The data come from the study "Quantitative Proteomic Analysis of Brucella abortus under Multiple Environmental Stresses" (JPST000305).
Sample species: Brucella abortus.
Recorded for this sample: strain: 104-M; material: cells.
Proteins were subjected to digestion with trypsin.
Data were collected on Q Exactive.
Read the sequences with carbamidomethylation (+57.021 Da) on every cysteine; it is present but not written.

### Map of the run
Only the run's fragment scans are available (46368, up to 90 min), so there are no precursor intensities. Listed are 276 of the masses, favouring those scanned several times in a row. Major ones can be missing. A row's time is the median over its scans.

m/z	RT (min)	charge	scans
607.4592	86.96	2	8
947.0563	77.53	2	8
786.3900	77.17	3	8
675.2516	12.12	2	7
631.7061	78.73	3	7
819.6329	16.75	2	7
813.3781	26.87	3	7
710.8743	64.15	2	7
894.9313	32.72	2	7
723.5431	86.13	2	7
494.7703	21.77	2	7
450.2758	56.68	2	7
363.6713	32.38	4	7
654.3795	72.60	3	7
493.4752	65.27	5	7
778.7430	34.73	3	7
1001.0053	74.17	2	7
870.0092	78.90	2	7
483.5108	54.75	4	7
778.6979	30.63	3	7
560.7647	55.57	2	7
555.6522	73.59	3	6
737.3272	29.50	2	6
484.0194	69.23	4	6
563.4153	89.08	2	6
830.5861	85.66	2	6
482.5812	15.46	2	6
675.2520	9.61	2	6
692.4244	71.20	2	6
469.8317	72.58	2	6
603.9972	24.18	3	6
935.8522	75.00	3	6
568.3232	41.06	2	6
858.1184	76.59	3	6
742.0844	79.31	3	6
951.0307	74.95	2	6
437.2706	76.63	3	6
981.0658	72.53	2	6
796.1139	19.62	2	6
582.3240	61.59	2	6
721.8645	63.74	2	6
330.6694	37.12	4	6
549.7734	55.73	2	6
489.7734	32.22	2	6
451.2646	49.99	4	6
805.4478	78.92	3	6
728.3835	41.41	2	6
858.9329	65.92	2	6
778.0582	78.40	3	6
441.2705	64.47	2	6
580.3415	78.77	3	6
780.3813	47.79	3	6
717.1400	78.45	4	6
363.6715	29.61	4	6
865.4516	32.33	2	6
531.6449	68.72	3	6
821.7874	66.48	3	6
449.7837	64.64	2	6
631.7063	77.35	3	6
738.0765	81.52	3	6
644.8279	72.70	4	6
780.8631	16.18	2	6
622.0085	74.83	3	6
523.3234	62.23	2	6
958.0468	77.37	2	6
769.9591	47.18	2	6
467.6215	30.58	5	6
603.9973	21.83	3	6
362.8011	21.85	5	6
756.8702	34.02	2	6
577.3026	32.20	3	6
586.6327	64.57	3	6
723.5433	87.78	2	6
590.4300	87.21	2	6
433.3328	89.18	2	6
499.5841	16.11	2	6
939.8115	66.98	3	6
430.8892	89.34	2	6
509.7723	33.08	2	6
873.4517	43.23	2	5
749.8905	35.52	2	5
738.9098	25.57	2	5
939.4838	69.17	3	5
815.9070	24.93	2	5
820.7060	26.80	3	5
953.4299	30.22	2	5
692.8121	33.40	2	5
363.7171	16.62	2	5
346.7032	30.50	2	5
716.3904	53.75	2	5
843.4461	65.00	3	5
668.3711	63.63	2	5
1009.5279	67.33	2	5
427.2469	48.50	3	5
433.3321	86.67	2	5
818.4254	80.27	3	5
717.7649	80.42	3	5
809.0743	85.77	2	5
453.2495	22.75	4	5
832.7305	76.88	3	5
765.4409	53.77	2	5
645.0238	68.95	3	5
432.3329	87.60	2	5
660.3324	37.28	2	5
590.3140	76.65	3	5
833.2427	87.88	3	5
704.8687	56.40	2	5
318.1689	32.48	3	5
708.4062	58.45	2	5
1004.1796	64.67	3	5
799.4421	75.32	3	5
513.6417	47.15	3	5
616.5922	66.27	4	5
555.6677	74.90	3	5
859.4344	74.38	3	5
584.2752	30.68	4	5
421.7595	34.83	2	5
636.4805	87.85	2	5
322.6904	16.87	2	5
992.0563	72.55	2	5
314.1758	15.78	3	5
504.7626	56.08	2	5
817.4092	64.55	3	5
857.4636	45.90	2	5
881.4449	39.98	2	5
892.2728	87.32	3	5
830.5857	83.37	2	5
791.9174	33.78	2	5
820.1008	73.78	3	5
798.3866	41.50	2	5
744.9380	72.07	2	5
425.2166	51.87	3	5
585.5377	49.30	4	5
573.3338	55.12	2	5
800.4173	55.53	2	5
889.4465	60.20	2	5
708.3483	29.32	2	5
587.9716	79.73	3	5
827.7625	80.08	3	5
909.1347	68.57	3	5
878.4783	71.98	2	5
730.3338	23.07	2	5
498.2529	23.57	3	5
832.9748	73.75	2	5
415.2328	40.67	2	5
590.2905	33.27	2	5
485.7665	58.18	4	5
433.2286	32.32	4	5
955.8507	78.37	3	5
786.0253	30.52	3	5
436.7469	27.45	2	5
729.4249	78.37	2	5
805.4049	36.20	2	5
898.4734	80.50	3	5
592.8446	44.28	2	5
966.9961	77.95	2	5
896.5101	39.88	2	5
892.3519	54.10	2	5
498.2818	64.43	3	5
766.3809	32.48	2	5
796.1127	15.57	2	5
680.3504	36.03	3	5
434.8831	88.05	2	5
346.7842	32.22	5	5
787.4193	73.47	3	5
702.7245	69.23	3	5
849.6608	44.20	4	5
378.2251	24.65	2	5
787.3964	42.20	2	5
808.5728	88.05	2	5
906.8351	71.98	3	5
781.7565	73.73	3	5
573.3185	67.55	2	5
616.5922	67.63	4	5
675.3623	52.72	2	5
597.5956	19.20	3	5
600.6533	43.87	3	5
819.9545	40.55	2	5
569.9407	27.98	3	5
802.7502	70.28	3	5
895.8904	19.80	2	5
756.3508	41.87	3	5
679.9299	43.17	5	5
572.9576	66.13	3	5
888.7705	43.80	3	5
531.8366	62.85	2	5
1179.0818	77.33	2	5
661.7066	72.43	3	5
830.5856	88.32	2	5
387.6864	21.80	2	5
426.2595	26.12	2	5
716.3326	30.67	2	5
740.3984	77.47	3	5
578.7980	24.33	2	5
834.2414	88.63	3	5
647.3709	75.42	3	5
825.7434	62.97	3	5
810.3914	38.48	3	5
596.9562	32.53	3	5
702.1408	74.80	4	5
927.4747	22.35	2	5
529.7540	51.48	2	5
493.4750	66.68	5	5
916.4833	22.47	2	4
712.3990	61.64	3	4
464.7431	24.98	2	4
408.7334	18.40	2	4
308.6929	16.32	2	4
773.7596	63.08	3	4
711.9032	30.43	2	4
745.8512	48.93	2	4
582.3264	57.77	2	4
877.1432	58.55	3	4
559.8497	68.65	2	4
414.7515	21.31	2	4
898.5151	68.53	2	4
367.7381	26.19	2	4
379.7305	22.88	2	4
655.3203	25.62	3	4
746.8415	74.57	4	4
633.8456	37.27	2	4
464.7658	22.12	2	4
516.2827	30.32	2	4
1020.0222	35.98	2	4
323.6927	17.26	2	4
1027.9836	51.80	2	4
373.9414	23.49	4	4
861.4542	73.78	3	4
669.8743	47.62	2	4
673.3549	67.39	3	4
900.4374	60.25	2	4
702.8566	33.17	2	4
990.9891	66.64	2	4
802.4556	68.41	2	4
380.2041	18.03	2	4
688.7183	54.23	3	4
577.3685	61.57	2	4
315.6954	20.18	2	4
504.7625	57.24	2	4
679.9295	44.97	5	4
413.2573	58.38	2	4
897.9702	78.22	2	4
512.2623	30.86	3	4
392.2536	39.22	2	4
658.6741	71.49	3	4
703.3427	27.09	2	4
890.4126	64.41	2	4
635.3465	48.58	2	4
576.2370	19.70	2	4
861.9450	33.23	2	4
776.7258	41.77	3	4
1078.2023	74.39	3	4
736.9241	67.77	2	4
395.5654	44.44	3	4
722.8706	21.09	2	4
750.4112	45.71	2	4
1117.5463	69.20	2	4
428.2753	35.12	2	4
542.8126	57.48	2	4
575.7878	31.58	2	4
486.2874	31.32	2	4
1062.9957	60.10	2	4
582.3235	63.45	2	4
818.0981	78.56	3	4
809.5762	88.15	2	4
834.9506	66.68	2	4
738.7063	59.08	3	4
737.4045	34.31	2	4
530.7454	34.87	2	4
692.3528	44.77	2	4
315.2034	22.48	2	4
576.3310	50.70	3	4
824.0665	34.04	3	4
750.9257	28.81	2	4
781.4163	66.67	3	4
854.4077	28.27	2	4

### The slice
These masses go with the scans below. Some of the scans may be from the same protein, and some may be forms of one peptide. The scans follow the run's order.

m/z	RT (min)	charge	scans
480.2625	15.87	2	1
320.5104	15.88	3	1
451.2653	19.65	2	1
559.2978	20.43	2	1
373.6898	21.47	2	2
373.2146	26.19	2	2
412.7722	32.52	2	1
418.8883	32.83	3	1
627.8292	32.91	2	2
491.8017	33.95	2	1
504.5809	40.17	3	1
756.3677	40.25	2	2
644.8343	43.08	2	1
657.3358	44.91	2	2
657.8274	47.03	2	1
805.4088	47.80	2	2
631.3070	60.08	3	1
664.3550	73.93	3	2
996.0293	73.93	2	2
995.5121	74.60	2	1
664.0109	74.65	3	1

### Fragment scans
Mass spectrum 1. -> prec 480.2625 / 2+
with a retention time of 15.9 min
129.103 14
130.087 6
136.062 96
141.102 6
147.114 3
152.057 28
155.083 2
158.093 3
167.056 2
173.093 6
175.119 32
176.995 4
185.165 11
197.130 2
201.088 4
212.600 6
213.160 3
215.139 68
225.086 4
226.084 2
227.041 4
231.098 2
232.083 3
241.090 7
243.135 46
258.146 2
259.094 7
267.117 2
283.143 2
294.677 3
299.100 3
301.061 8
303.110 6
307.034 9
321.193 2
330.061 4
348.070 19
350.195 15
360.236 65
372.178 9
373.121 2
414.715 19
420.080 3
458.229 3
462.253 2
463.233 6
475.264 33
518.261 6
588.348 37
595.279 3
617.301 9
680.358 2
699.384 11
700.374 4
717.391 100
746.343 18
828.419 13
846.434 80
Fragment matches: y1+ +R 175.119; y3+ +GK 360.236; y4+ +D 475.264; y5+ +I 588.348; y5++ 294.677; y6+ +E 717.391; y7+ +E 846.434; b2+ +IE 243.135; b3+ +E 372.178; y1-NH3+ 158.093; y6-H2O+ 699.384; y6-H2O++ 350.195; y7-H2O+ 828.419; y7-H2O++ 414.715; a2+ 215.139; internal EE-CO 231.098; internal EE 259.094
Top candidate: IEEIDGKR 99%
Source protein: Leucine--tRNA ligase (leuS, Q57B80)

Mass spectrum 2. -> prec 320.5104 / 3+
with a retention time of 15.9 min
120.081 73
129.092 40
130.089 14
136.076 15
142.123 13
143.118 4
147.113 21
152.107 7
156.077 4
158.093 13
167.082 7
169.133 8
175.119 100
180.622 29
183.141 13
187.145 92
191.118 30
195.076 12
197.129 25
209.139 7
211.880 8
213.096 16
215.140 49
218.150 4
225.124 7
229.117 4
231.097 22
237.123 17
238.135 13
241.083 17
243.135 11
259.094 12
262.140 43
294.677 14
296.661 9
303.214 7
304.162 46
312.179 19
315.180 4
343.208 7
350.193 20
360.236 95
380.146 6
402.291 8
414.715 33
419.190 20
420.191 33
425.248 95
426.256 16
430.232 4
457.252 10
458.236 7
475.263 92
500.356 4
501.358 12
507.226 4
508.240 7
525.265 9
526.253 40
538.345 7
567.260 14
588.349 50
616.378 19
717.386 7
Same neutral mass as scan 1, in a different charge state and at about the same time. Shared peaks include scan 1's b2+, y1+, y3+, y4+, y5+, y5++ and y6+.
Fragment matches: y1+ +R 175.119; y2+ +K 303.214; y3+ +G 360.236; y3++ 180.622; y4+ +D 475.263; y4++ 238.135; y5+ +I 588.349; y5++ 294.677; y6+ +E 717.386; b2+ +IE 243.135; y1-NH3+ 158.093; y3-NH3+ 343.208; y4-H2O+ 457.252; y4-NH3+ 458.236; y6-H2O++ 350.193; y7-H2O++ 414.715; b2-H2O+ 225.124; a2+ 215.140
Top candidate: IEEIDGKR 99%
Source protein: Leucine--tRNA ligase (leuS, Q57B80)

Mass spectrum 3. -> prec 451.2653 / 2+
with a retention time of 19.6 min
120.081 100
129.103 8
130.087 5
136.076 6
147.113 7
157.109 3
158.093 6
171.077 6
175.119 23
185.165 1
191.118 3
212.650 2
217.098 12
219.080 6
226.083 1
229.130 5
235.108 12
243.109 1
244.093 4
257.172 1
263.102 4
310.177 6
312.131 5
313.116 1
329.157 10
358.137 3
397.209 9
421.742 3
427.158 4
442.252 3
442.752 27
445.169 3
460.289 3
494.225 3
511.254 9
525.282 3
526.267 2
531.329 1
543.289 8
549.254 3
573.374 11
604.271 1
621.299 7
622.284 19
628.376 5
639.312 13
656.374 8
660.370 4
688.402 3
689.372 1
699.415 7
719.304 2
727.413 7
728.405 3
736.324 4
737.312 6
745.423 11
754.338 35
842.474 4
Fragment matches: y1+ +R 175.119; y4+ +TIA 460.289; y5+ +L 573.374; y6+ +D 688.402; y7+ +G 745.423; b3+ +RGD 329.157; b5+ +LT 543.289; b6+ +I 656.374; b7+ +A 727.413; y1-H2O+ 157.109; y1-NH3+ 158.093; y2-NH3+ 229.130; b3-NH3+ 312.131; b5-H2O+ 525.282; b5-NH3+ 526.267; a6+ 628.376; a7+ 699.415; p-NH3++ 442.752
Top candidate: RGDLTIAR 99%
Source protein: Leucine--tRNA ligase (leuS, Q57B80)
Probably mixed in: FDQNSYK, charge 2, m/z 451.21; its peaks: y1+ 147.113; b2+ 263.102; y2+ 310.177; y3+ 397.209; y4+ 511.254; y5+ 639.312; y6+ 754.338

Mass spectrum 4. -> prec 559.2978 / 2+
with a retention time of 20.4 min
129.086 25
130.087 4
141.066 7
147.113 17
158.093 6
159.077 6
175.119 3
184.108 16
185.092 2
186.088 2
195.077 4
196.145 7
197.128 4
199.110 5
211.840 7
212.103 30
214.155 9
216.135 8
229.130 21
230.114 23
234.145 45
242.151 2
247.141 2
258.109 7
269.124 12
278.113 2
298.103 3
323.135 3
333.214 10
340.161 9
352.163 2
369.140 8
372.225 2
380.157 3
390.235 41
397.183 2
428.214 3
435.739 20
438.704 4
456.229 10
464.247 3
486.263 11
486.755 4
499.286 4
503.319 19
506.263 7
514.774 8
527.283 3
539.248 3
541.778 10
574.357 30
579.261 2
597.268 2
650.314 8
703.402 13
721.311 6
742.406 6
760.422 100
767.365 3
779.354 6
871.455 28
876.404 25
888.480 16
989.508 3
Fragment matches: y1+ +K 147.113; y2+ +S 234.145; y3+ +V 333.214; y4+ +G 390.235; y5+ +L 503.319; y6+ +A 574.357; y7+ +E 703.402; y8+ +G 760.422; y9+ +Q 888.480; b3+ +AGT 230.114; y1-NH3+ 130.087; y2-H2O+ 216.135; y4-H2O+ 372.225; y8-H2O+ 742.406; y9-NH3+ 871.455; y9-H2O++ 435.739; y10-H2O++ 486.263; y10-NH3++ 486.755; y11-H2O++ 514.774; b3-H2O+ 212.103; b4-H2O+ 340.161; b5-H2O+ 397.183; b7-H2O+ 597.268; b9-H2O+ 767.365; internal GT-H2O 141.066; internal QG-CO 158.093; internal GT 159.077; internal QG 186.088; internal GEA 258.109
Top candidate: AGTQGEALGVSK 99%
Source protein: Leucine--tRNA ligase (leuS, Q57B80)
Probably mixed in: QLPEADTSTR, charge 2, m/z 559.28; its peaks: y1+ 175.119; b2+ 242.151; y4+ 464.247; y6+ 650.314; y7+ 779.354; y8+ 876.404

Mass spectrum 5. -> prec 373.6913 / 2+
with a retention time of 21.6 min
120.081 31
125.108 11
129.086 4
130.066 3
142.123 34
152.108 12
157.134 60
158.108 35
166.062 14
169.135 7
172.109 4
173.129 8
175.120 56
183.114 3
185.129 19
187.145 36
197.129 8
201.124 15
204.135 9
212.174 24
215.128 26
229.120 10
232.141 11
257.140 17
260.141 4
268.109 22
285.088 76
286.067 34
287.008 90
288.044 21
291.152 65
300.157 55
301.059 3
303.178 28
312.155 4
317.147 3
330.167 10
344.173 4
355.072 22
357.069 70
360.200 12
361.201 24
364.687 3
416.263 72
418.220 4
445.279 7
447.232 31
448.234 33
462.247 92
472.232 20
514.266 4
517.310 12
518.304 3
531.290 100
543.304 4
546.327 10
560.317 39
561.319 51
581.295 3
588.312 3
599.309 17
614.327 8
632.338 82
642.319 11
Fragment matches: none made
Top candidate: unassigned

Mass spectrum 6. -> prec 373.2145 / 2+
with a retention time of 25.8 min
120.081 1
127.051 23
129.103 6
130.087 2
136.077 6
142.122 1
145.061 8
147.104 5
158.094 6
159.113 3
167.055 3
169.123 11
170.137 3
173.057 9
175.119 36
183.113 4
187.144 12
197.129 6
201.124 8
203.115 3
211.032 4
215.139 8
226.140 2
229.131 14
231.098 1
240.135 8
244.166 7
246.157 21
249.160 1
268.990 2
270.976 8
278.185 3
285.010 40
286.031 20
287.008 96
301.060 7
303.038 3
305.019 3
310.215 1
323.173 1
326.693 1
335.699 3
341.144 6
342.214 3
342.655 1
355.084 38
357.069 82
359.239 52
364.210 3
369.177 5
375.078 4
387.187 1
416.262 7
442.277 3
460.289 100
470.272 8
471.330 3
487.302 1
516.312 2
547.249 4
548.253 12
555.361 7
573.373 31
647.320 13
Against scan 3, this peptide measures about 156.10 Da lighter. The peaks in common include that scan's y1+, y4+ and y5+. Shifted by that mass: that scan's b3+ to 173.057 (b2+ here), b5+ to 387.187 (b4+ here).
Fragment matches: y1+ +R 175.119; y2+ +A 246.157; y3+ +I 359.239; y4+ +T 460.289; y5+ +L 573.373; b2+ +GD 173.057; b4+ +LT 387.187; y1-NH3+ 158.094; y2-NH3+ 229.131; y3-NH3+ 342.214; y4-H2O+ 442.277; y5-H2O+ 555.361; y5-H2O++ 278.185; y6-H2O++ 335.699; b4-H2O+ 369.177; a2+ 145.061; p-H2O++ 364.210
Top candidate: GDLTIAR 99%
Source protein: Leucine--tRNA ligase (leuS, Q57B80)

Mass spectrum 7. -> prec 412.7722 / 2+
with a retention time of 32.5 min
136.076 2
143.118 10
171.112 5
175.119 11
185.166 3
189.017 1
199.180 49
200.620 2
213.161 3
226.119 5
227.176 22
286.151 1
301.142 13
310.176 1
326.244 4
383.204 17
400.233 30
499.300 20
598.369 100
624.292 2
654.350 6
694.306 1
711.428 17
Fragment matches: y1+ +R 175.119; y3+ +PQ 400.233; y4+ +V 499.300; y5+ +V 598.369; b2+ +II 227.176; b3+ +V 326.244; y2-NH3+ 286.151; y3-NH3+ 383.204; a2+ 199.180; internal IV-CO 185.166; internal IV 213.161; internal PQ 226.119
Top candidate: IIVVPQR 99%
Source protein: Leucine--tRNA ligase (leuS, Q57B80)

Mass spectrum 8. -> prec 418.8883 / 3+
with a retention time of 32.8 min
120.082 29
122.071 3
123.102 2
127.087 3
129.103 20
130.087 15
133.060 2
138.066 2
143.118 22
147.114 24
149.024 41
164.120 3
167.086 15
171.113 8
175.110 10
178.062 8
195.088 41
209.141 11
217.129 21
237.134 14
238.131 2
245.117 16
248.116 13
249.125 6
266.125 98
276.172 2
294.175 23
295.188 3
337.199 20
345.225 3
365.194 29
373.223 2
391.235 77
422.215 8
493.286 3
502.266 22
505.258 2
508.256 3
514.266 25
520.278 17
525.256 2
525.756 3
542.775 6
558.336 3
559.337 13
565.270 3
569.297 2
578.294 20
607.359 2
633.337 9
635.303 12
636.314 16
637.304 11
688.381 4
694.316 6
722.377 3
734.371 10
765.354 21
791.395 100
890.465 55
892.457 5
Fragment matches: y1+ +K 147.114; y3+ +PF 391.235; y4+ +E 520.278; y5+ +D 635.303; y6+ +V 734.371; y7+ +G 791.395; y8+ +V 890.465; y9++ +H 514.266; y10++ +G 542.775; y11++ +A 578.294; b2+ +VA 171.113; b4+ +GH 365.194; y1-H2O+ 129.103; y1-NH3+ 130.087; y2-H2O+ 276.172; y3-H2O+ 373.223; y4-H2O+ 502.266; y9-H2O++ 505.258; a2+ 143.118; a4+ 337.199; internal GH 195.088; internal HV-CO 209.141; internal HV 237.134; internal AGH 266.125; imm. F 120.082
Top candidate: VAGHVGVDEPFK 99%
Source protein: Leucine--tRNA ligase (leuS, Q57B80)

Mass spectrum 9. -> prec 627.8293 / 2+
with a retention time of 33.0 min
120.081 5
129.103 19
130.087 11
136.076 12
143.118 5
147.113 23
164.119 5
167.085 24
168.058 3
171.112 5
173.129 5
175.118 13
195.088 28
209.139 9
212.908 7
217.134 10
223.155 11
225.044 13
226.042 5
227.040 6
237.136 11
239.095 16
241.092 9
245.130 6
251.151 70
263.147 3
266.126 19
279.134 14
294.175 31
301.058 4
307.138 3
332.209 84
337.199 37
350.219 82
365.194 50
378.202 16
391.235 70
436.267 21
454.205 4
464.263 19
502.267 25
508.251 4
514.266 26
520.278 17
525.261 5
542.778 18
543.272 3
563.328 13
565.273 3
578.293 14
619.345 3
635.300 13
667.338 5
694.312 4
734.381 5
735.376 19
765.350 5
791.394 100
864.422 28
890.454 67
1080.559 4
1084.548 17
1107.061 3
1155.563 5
Same neutral mass as scan 8, at another charge and at about the same time. Shared peaks include that scan's y4+, y5+, y6+, y7+, y8+, y9++, y10++ and y11++.
Fragment matches: y1+ +K 147.113; y2+ +F 294.175; y3+ +P 391.235; y4+ +E 520.278; y5+ +D 635.300; y6+ +V 734.381; y7+ +G 791.394; y8+ +V 890.454; y9++ +H 514.266; y10+ +G 1084.548; y10++ 542.778; y11+ +A 1155.563; y11++ 578.293; b2+ +VA 171.112; b4+ +GH 365.194; b5+ +V 464.263; b8+ +GVD 735.376; b9+ +E 864.422; y1-H2O+ 129.103; y1-NH3+ 130.087; y4-H2O+ 502.267; a2+ 143.118; a4+ 337.199; a5+ 436.267; internal GH 195.088; internal HV-CO 209.139; internal PF-CO 217.134; internal HV 237.136; internal PF 245.130; internal AGH 266.126; imm. F 120.081
Top candidate: VAGHVGVDEPFK 99%
Source protein: Leucine--tRNA ligase (leuS, Q57B80)

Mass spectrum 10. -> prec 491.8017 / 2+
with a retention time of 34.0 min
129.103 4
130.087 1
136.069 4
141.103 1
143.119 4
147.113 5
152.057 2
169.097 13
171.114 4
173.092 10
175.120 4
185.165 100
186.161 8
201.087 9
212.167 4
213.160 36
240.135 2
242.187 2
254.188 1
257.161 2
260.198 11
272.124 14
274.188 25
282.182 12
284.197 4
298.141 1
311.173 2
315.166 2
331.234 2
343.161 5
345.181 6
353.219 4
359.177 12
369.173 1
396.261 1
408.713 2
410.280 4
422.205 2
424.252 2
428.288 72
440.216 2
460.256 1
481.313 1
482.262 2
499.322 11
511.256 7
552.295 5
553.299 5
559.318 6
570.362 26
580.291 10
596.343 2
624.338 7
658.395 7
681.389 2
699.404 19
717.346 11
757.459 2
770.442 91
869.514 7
Fragment matches: y1+ +K 147.113; y2+ +L 260.198; y3+ +A 331.234; y4+ +P 428.288; y5+ +A 499.322; y6+ +A 570.362; y7+ +E 699.404; y8+ +A 770.442; y9+ +V 869.514; b2+ +LV 213.160; b3+ +A 284.197; y1-H2O+ 129.103; y1-NH3+ 130.087; y2-H2O+ 242.187; y4-H2O+ 410.280; y7-H2O+ 681.389; a2+ 185.165; internal AP-CO 141.103; internal VA-CO 143.119; internal AP 169.097; internal VA 171.114; internal AE-CO 173.092; internal AE 201.087; internal AAP 240.135; internal AEA 272.124; internal PAL 282.182; internal AAPA 311.173; internal AEAA 343.161; internal APAL 353.219
Top candidate: LVAEAAPALK 99%
Source protein: Leucine--tRNA ligase (leuS, Q57B80)
Probably mixed in: RPYYHVVVADVR, charge 3, m/z 491.94; its peaks: y1+ 175.120; y2+ 274.188; y4+ 460.256; y5+ 559.318; b4+ 580.291; b5+ 717.346; y7+ 757.459

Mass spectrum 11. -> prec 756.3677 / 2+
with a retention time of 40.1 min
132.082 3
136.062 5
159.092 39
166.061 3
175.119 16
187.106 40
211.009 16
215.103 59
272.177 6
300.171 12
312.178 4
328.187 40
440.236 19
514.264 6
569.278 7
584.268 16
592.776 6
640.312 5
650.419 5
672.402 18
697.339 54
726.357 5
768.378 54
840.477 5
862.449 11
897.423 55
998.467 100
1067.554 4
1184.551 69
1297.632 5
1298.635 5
Fragment matches: y1+ +R 175.119; y2+ +H 312.178; y4+ +GA 440.236; y5+ +E 569.278; y6+ +A 640.312; y7+ +G 697.339; y8+ +A 768.378; y9+ +E 897.423; y10+ +T 998.467; y11+ +W 1184.551; y11++ 592.776; y12+ +I 1297.632; b2+ +DV 215.103; b3+ +I 328.187; b4+ +W 514.264; y11-NH3++ 584.268; a2+ 187.106; internal IW-CO 272.177; internal IW 300.171; imm. W 159.092; y12+ isotope 1298.635
Top candidate: DVIWTEAGAEGAHR 99%
Source protein: Leucine--tRNA ligase (leuS, Q57B80)

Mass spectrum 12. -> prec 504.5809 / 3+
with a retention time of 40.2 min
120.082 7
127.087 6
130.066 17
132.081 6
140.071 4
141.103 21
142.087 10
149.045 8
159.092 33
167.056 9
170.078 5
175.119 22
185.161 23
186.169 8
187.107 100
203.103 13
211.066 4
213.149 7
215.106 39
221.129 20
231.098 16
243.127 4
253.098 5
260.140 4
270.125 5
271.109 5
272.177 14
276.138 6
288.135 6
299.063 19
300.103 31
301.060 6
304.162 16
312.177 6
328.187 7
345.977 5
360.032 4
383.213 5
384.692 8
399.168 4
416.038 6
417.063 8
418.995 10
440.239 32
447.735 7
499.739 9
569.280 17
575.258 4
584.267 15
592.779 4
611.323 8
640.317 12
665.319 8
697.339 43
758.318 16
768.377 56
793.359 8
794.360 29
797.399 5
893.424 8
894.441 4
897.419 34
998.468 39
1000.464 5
Same neutral mass as scan 11, at another charge and at about the same time. Shared peaks include scan 11's y4+, y5+, y6+, y7+, y8+, y9+, y10+ and y11++.
Fragment matches: y1+ +R 175.119; y2+ +H 312.177; y3+ +A 383.213; y4+ +G 440.239; y5+ +E 569.280; y6+ +A 640.317; y7+ +G 697.339; y8+ +A 768.377; y8++ 384.692; y9+ +E 897.419; y10+ +T 998.468; y10++ 499.739; y11++ +W 592.779; b2+ +DV 215.106; b3+ +I 328.187; y5-H2O++ 276.138; y11-NH3++ 584.267; a2+ 187.107; internal TE-CO 203.103; internal TE 231.098; internal WT-CO 260.140; internal WT-H2O 270.125; internal WT 288.135; imm. W 159.092
Top candidate: DVIWTEAGAEGAHR 99%
Source protein: Leucine--tRNA ligase (leuS, Q57B80)

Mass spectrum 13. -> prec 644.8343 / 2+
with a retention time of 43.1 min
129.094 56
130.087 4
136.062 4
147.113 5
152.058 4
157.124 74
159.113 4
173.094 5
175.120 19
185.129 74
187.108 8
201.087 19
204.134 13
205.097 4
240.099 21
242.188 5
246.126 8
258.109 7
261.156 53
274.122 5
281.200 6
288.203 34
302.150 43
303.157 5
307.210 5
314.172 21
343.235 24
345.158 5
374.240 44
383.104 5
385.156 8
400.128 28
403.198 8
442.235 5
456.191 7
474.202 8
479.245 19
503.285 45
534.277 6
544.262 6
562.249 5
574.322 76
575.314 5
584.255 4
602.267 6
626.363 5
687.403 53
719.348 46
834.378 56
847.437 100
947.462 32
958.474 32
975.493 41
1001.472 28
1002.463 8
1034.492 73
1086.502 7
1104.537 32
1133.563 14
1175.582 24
Fragment matches: y1+ +K 147.113; y2+ +G 204.134; y3+ +G 261.156; y4+ +L 374.240; y5+ +E 503.285; y6+ +A 574.322; y7+ +L 687.403; y8+ +C 847.437; y9+ +Q 975.493; y10+ +E 1104.537; y11+ +A 1175.582; b2+ +LA 185.129; b3+ +E 314.172; b4+ +Q 442.235; b5+ +C 602.267; y1-NH3+ 130.087; y2-NH3+ 187.108; y9-NH3+ 958.474; y9-H2O++ 479.245; y10-NH3++ 544.262; b5-H2O+ 584.255; internal AE-CO 173.094; internal AE 201.087; internal EQ-H2O 240.099; internal CL-CO 246.126; internal EQ 258.109; internal CL 274.122; internal CLA 345.158; internal CLAE 474.202
Top candidate: LAEQCLAELGGK 99%
Source protein: Leucine--tRNA ligase (leuS, Q57B80)

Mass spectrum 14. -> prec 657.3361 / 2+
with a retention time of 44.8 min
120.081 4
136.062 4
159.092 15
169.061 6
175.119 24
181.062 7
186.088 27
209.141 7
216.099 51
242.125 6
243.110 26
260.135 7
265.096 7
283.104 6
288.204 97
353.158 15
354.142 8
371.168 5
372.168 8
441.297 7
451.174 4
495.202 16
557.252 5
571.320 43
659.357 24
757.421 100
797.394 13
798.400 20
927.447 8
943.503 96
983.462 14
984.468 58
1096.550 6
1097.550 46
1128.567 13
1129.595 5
Fragment matches: y1+ +R 175.119; y2+ +I 288.204; y5+ +PAD 571.320; y7+ +VS 757.421; y8+ +W 943.503; b2+ +AN 186.088; b3+ +G 243.110; b4+ +Q 371.168; b5+ +W 557.252; b2-NH3+ 169.061; b4-H2O+ 353.158; b4-NH3+ 354.142; internal GQW 372.168; imm. W 159.092
Top candidate: ANGQWVSPADIR 99%
Source protein: Leucine--tRNA ligase (leuS, Q57B80)

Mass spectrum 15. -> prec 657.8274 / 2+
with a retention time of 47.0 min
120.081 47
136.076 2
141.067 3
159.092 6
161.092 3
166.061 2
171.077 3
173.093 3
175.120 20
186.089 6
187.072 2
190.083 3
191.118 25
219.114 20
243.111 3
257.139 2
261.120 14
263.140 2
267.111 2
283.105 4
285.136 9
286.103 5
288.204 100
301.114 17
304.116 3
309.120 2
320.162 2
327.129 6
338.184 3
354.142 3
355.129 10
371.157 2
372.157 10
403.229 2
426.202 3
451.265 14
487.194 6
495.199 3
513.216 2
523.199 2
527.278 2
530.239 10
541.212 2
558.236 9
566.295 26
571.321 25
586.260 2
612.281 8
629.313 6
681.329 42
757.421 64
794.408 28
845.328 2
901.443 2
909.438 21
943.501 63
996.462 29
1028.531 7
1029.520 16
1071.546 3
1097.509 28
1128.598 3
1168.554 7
Compared with scan 14, the neutral mass is about 0.98 Da heavier. Shared peaks include scan 14's y1+, y2+, y5+, y7+ and y8+. Moved by the same mass: that scan's b2+ to 187.072, b4+ to 372.157, b5+ to 558.236.
Fragment matches: y1+ +R 175.120; y2+ +I 288.204; y3+ +D 403.229; y5+ +PA 571.321; y7+ +VS 757.421; y8+ +W 943.501; y9+ +Q 1071.546; y10+ +G 1128.598; b2+ +AN[Deamidated] 187.072; b4+ +GQ 372.157; b5+ +W 558.236; y9-H2O++ 527.278; b4-H2O+ 354.142; b4-NH3+ 355.129; b5-NH3+ 541.212; a5+ 530.239; internal GQ 186.089; internal N[Deamidated]GQ 301.114; internal SPAD 371.157; internal N[Deamidated]GQW 487.194; imm. W 159.092
Top candidate: AN[Deamidated]GQWVSPADIR 99%
Source protein: Leucine--tRNA ligase (leuS, Q57B80)

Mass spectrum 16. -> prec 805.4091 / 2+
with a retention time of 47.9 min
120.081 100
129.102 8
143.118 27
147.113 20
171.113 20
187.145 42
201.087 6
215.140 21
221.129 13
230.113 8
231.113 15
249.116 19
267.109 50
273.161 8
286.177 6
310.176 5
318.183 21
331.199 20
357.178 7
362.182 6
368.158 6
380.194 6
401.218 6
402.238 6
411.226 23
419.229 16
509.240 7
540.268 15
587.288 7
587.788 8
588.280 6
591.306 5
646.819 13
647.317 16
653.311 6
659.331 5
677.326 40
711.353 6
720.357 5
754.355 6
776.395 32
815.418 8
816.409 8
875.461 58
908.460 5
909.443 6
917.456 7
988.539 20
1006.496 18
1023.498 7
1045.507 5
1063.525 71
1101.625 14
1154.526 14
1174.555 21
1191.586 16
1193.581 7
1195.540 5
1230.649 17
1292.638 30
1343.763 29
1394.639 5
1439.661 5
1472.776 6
Fragment matches: y1+ +K 147.113; y2+ +Y 310.176; y3+ +T 411.226; y4+ +E 540.268; y5+ +H 677.326; y6+ +V 776.395; y7+ +V 875.461; y8+ +M 1006.496; y9+ +G 1063.525; y10+ +Q 1191.586; y11+ +T 1292.638; y11++ 646.819; y12++ +F 720.357; b2+ +GL 171.113; b3+ +F 318.183; b4+ +T 419.229; y1-H2O+ 129.102; y9-H2O+ 1045.507; y10-NH3+ 1174.555; y10-NH3++ 587.788; y12-H2O++ 711.353; b4-H2O+ 401.218; b6-NH3+ 587.288; b8-H2O+ 816.409; a2+ 143.118; internal TQ 230.113; internal HE 267.109; internal HET 368.158; imm. F 120.081; y11++ isotope 647.317
Top candidate: GLFTQGMVVHETYK 99%
Source protein: Leucine--tRNA ligase (leuS, Q57B80)

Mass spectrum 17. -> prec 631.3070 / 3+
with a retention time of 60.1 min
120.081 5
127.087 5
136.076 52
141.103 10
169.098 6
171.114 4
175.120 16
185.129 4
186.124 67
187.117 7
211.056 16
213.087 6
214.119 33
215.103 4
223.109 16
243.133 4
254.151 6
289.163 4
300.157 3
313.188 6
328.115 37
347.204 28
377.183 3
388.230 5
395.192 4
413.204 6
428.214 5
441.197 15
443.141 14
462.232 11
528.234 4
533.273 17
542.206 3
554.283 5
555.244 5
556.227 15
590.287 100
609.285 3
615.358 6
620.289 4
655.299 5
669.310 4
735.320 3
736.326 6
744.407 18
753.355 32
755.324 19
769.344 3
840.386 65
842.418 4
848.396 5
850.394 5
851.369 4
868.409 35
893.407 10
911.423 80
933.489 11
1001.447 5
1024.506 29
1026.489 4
Fragment matches: y1+ +R 175.120; y3+ +TA 347.204; y4+ +D 462.232; y5+ +A 533.273; y6+ +G 590.287; y7+ +Y 753.355; y7++ 377.183; y8+ +S 840.386; y9+ +A 911.423; y10+ +I 1024.506; b2+ +NV 214.119; b3+ +V 313.188; b4+ +D 428.214; b7+ +PDD 755.324; b8+ +I 868.409; y4-NH3++ 223.109; y7-NH3+ 736.326; y9-H2O+ 893.407; b8-H2O+ 850.394; b8-NH3+ 851.369; a2+ 186.124; internal IA 185.129; internal DP 213.087; internal VD 215.103; internal DPD 328.115; internal PDDI 441.197; internal DPDD 443.141; internal PDDII 554.283; imm. Y 136.076
Top candidate: NVVDPDDIIASYGADTAR 99%
Source protein: Leucine--tRNA ligase (leuS, Q57B80)

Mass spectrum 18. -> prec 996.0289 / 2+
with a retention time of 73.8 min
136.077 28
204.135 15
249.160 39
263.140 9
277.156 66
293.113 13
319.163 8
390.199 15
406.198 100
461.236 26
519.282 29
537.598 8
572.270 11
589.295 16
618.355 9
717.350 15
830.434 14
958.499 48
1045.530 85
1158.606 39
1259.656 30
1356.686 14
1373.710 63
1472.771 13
Fragment matches: y2+ +GK 204.135; y3+ +D 319.163; y4+ +A 390.199; y5+ +A 461.236; y6+ +Q 589.295; y7+ +Q 717.350; y8+ +L 830.434; y10+ +GA 958.499; y11+ +S 1045.530; y12+ +L 1158.606; y13+ +T 1259.656; y14+ +N 1373.710; y15+ +V 1472.771; b2+ +LY 277.156; b3+ +E 406.198; b4+ +L 519.282; b5+ +V 618.355; y6-NH3+ 572.270; y14-NH3+ 1356.686; a2+ 249.160; internal YE 293.113; imm. Y 136.077
Top candidate: LYELVNTLSGALQQAADGK 99%
Source protein: Leucine--tRNA ligase (leuS, Q57B80)

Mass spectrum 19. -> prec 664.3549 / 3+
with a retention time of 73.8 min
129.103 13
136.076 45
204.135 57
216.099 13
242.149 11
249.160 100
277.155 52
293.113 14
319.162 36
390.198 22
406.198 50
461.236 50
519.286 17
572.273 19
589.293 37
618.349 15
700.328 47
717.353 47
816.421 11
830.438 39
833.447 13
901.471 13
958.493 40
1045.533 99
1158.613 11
The same neutral mass as scan 18, at another charge and at about the same time. Shared peaks include that scan's y4+, y5+, y6+, y7+, y8+, y10+, y11+ and y12+.
Fragment matches: y2+ +GK 204.135; y3+ +D 319.162; y4+ +A 390.198; y5+ +A 461.236; y6+ +Q 589.293; y7+ +Q 717.353; y8+ +L 830.438; y9+ +A 901.471; y10+ +G 958.493; y11+ +S 1045.533; y12+ +L 1158.613; b2+ +LY 277.155; b3+ +E 406.198; b4+ +L 519.286; b5+ +V 618.349; b7+ +NT 833.447; y1-H2O+ 129.103; y6-NH3+ 572.273; y7-NH3+ 700.328; b7-NH3+ 816.421; a2+ 249.160; internal NT 216.099; internal LQ 242.149; internal YE 293.113; imm. Y 136.076
Top candidate: LYELVNTLSGALQQAADGK 99%
Source protein: Leucine--tRNA ligase (leuS, Q57B80)

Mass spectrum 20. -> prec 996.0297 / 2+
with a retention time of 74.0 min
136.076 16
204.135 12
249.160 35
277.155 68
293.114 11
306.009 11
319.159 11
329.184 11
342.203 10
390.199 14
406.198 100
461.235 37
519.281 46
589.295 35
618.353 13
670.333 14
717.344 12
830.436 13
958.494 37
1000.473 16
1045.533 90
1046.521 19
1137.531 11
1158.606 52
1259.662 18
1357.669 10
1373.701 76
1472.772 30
Same precursor as scan 18 and at about the same time. Shared peaks include scan 18's y6+, y8+, y10+, y11+, y12+, y13+, y14+ and y15+.
Fragment matches: y2+ +GK 204.135; y3+ +D 319.159; y4+ +A 390.199; y5+ +A 461.235; y6+ +Q 589.295; y8+ +LQ 830.436; y10+ +GA 958.494; y11+ +S 1045.533; y12+ +L 1158.606; y13+ +T 1259.662; y14+ +N 1373.701; y15+ +V 1472.772; b2+ +LY 277.155; b3+ +E 406.198; b4+ +L 519.281; b5+ +V 618.353; a2+ 249.160; internal YE 293.114; internal NTL 329.184; internal ELV 342.203; imm. Y 136.076
Top candidate: LYELVNTLSGALQQAADGK 99%
Source protein: Leucine--tRNA ligase (leuS, Q57B80)

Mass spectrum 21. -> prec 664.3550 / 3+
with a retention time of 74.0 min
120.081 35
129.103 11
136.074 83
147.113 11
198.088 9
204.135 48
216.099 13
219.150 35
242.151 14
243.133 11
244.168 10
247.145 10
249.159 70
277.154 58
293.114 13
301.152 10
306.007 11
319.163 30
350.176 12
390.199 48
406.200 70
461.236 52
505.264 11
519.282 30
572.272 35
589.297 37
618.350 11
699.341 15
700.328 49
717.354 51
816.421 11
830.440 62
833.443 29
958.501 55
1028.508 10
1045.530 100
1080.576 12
The same neutral mass as scan 18, at another charge and at about the same time. Recurring here: scan 18's y3+, y4+, y5+, y6+, y7+, y8+, y10+ and y11+.
Fragment matches: y1+ +K 147.113; y2+ +G 204.135; y3+ +D 319.163; y4+ +A 390.199; y5+ +A 461.236; y6+ +Q 589.297; y7+ +Q 717.354; y8+ +L 830.440; y10+ +GA 958.501; y11+ +S 1045.530; b2+ +LY 277.154; b3+ +E 406.200; b4+ +L 519.282; b5+ +V 618.350; b7+ +NT 833.443; y1-H2O+ 129.103; y3-H2O+ 301.152; y6-NH3+ 572.272; y7-H2O+ 699.341; y7-NH3+ 700.328; y7-H2O++ 350.176; y11-NH3+ 1028.508; b7-NH3+ 816.421; a2+ 249.159; internal NT-H2O 198.088; internal NT 216.099; internal LQ 242.151; internal EL 243.133; internal YE 293.114; internal YELV 505.264; imm. Y 136.074
Top candidate: LYELVNTLSGALQQAADGK 99%
Source protein: Leucine--tRNA ligase (leuS, Q57B80)

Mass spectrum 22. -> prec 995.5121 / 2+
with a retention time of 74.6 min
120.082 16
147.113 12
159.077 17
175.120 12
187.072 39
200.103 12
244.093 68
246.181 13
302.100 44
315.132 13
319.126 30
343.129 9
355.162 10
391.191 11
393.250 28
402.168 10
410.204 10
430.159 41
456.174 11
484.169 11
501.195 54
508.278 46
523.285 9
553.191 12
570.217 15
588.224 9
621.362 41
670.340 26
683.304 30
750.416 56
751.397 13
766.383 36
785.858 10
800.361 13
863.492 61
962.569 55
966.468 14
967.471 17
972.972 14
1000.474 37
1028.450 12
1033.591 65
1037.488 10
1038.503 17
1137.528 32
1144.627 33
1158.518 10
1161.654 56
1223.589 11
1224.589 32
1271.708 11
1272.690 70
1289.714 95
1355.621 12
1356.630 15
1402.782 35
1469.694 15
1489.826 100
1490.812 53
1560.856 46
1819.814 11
Fragment matches: y1+ +K 147.113; y2+ +V 246.181; y3+ +F 393.250; y4+ +D 508.278; y5+ +L 621.362; y6+ +E 750.416; y7+ +L 863.492; y8+ +V 962.569; y9+ +A 1033.591; y10+ +Q 1161.654; y11+ +Q 1289.714; y12+ +I 1402.782; y13+ +S 1489.826; y14+ +A 1560.856; b2+ +DA 187.072; b3+ +D 302.100; b4+ +Q 430.159; b5+ +A 501.195; b6+ +S 588.224; b10+ 1028.450; y10-NH3+ 1144.627; y11-H2O+ 1271.708; y11-NH3+ 1272.690; b5-NH3+ 484.169; b6-H2O+ 570.217; b7-H2O+ 683.304; b12-NH3+ 1223.589; a2+ 159.077; internal QA 200.103; internal DQ 244.093; internal ADQ 315.132; imm. F 120.082
Top candidate: DADQASIQQAVLELDFVK 99%
Source protein: Leucine--tRNA ligase (leuS, Q57B80)
Probably mixed in: VMRPGEPPTMDSAEAMFHSLFFDSER, charge 3, m/z 995.45; its peaks: y1+ 175.120; y3+ 391.191; b6+ 670.340; y6+ 800.361; y8+ 1000.474; y9+ 1137.528

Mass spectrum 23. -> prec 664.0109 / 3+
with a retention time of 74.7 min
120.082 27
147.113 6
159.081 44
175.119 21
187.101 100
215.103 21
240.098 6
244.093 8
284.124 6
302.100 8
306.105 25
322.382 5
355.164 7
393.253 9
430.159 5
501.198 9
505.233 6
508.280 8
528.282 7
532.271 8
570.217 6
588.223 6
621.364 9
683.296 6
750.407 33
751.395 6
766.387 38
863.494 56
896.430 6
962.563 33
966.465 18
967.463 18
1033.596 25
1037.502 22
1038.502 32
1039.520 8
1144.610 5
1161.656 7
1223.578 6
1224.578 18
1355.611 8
The same neutral mass as scan 22, at another charge and at about the same time. The peaks in common include scan 22's y3+, y4+, y5+, y6+, y7+, y8+, y9+ and y10+.
Fragment matches: y1+ +K 147.113; y3+ +FV 393.253; y4+ +D 508.280; y5+ +L 621.364; y6+ +E 750.407; y7+ +L 863.494; y8+ +V 962.563; y9+ +A 1033.596; y10+ +Q 1161.656; b3+ +DAD 302.100; b4+ +Q 430.159; b5+ +A 501.198; b6+ +S 588.223; b6-H2O+ 570.217; b7-H2O+ 683.296; internal ELDF 505.233; imm. F 120.082
Top candidate: DADQASIQQAVLELDFVK 99%
Source protein: Leucine--tRNA ligase (leuS, Q57B80)

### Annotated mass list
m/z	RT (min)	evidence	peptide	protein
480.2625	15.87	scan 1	IEEIDGKR	leuS
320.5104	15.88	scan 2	IEEIDGKR	leuS
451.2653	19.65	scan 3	RGDLTIAR	leuS
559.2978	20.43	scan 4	AGTQGEALGVSK	leuS
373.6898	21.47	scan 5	unlabelled	-
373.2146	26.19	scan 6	GDLTIAR	leuS
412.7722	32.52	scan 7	IIVVPQR	leuS
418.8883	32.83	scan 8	VAGHVGVDEPFK	leuS
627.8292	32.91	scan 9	VAGHVGVDEPFK	leuS
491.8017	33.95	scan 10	LVAEAAPALK	leuS
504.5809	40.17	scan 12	DVIWTEAGAEGAHR	leuS
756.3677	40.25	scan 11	DVIWTEAGAEGAHR	leuS
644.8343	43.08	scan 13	LAEQCLAELGGK	leuS
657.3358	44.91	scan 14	ANGQWVSPADIR	leuS
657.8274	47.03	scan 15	AN[Deamidated]GQWVSPADIR	leuS
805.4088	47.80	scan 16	GLFTQGMVVHETYK	leuS
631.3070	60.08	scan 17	NVVDPDDIIASYGADTAR	leuS
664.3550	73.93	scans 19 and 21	LYELVNTLSGALQQAADGK	leuS
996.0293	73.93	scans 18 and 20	LYELVNTLSGALQQAADGK	leuS
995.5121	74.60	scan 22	DADQASIQQAVLELDFVK	leuS
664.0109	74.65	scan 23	DADQASIQQAVLELDFVK	leuS

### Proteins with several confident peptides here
- Scans 1, 2, 3, 4, 6, 7, 8, 9, 10, 11, 12, 13, 14, 15, 16, 17, 18, 19, 20, 21, 22 and 23: 14 peptides of Leucine--tRNA ligase (leuS, Q57B80). These scans cover residues 565-610, 635-652, 664-677, 685-694, 700-711, 736-754, 781-792, 829-854 and 865-871 of its 877 residues.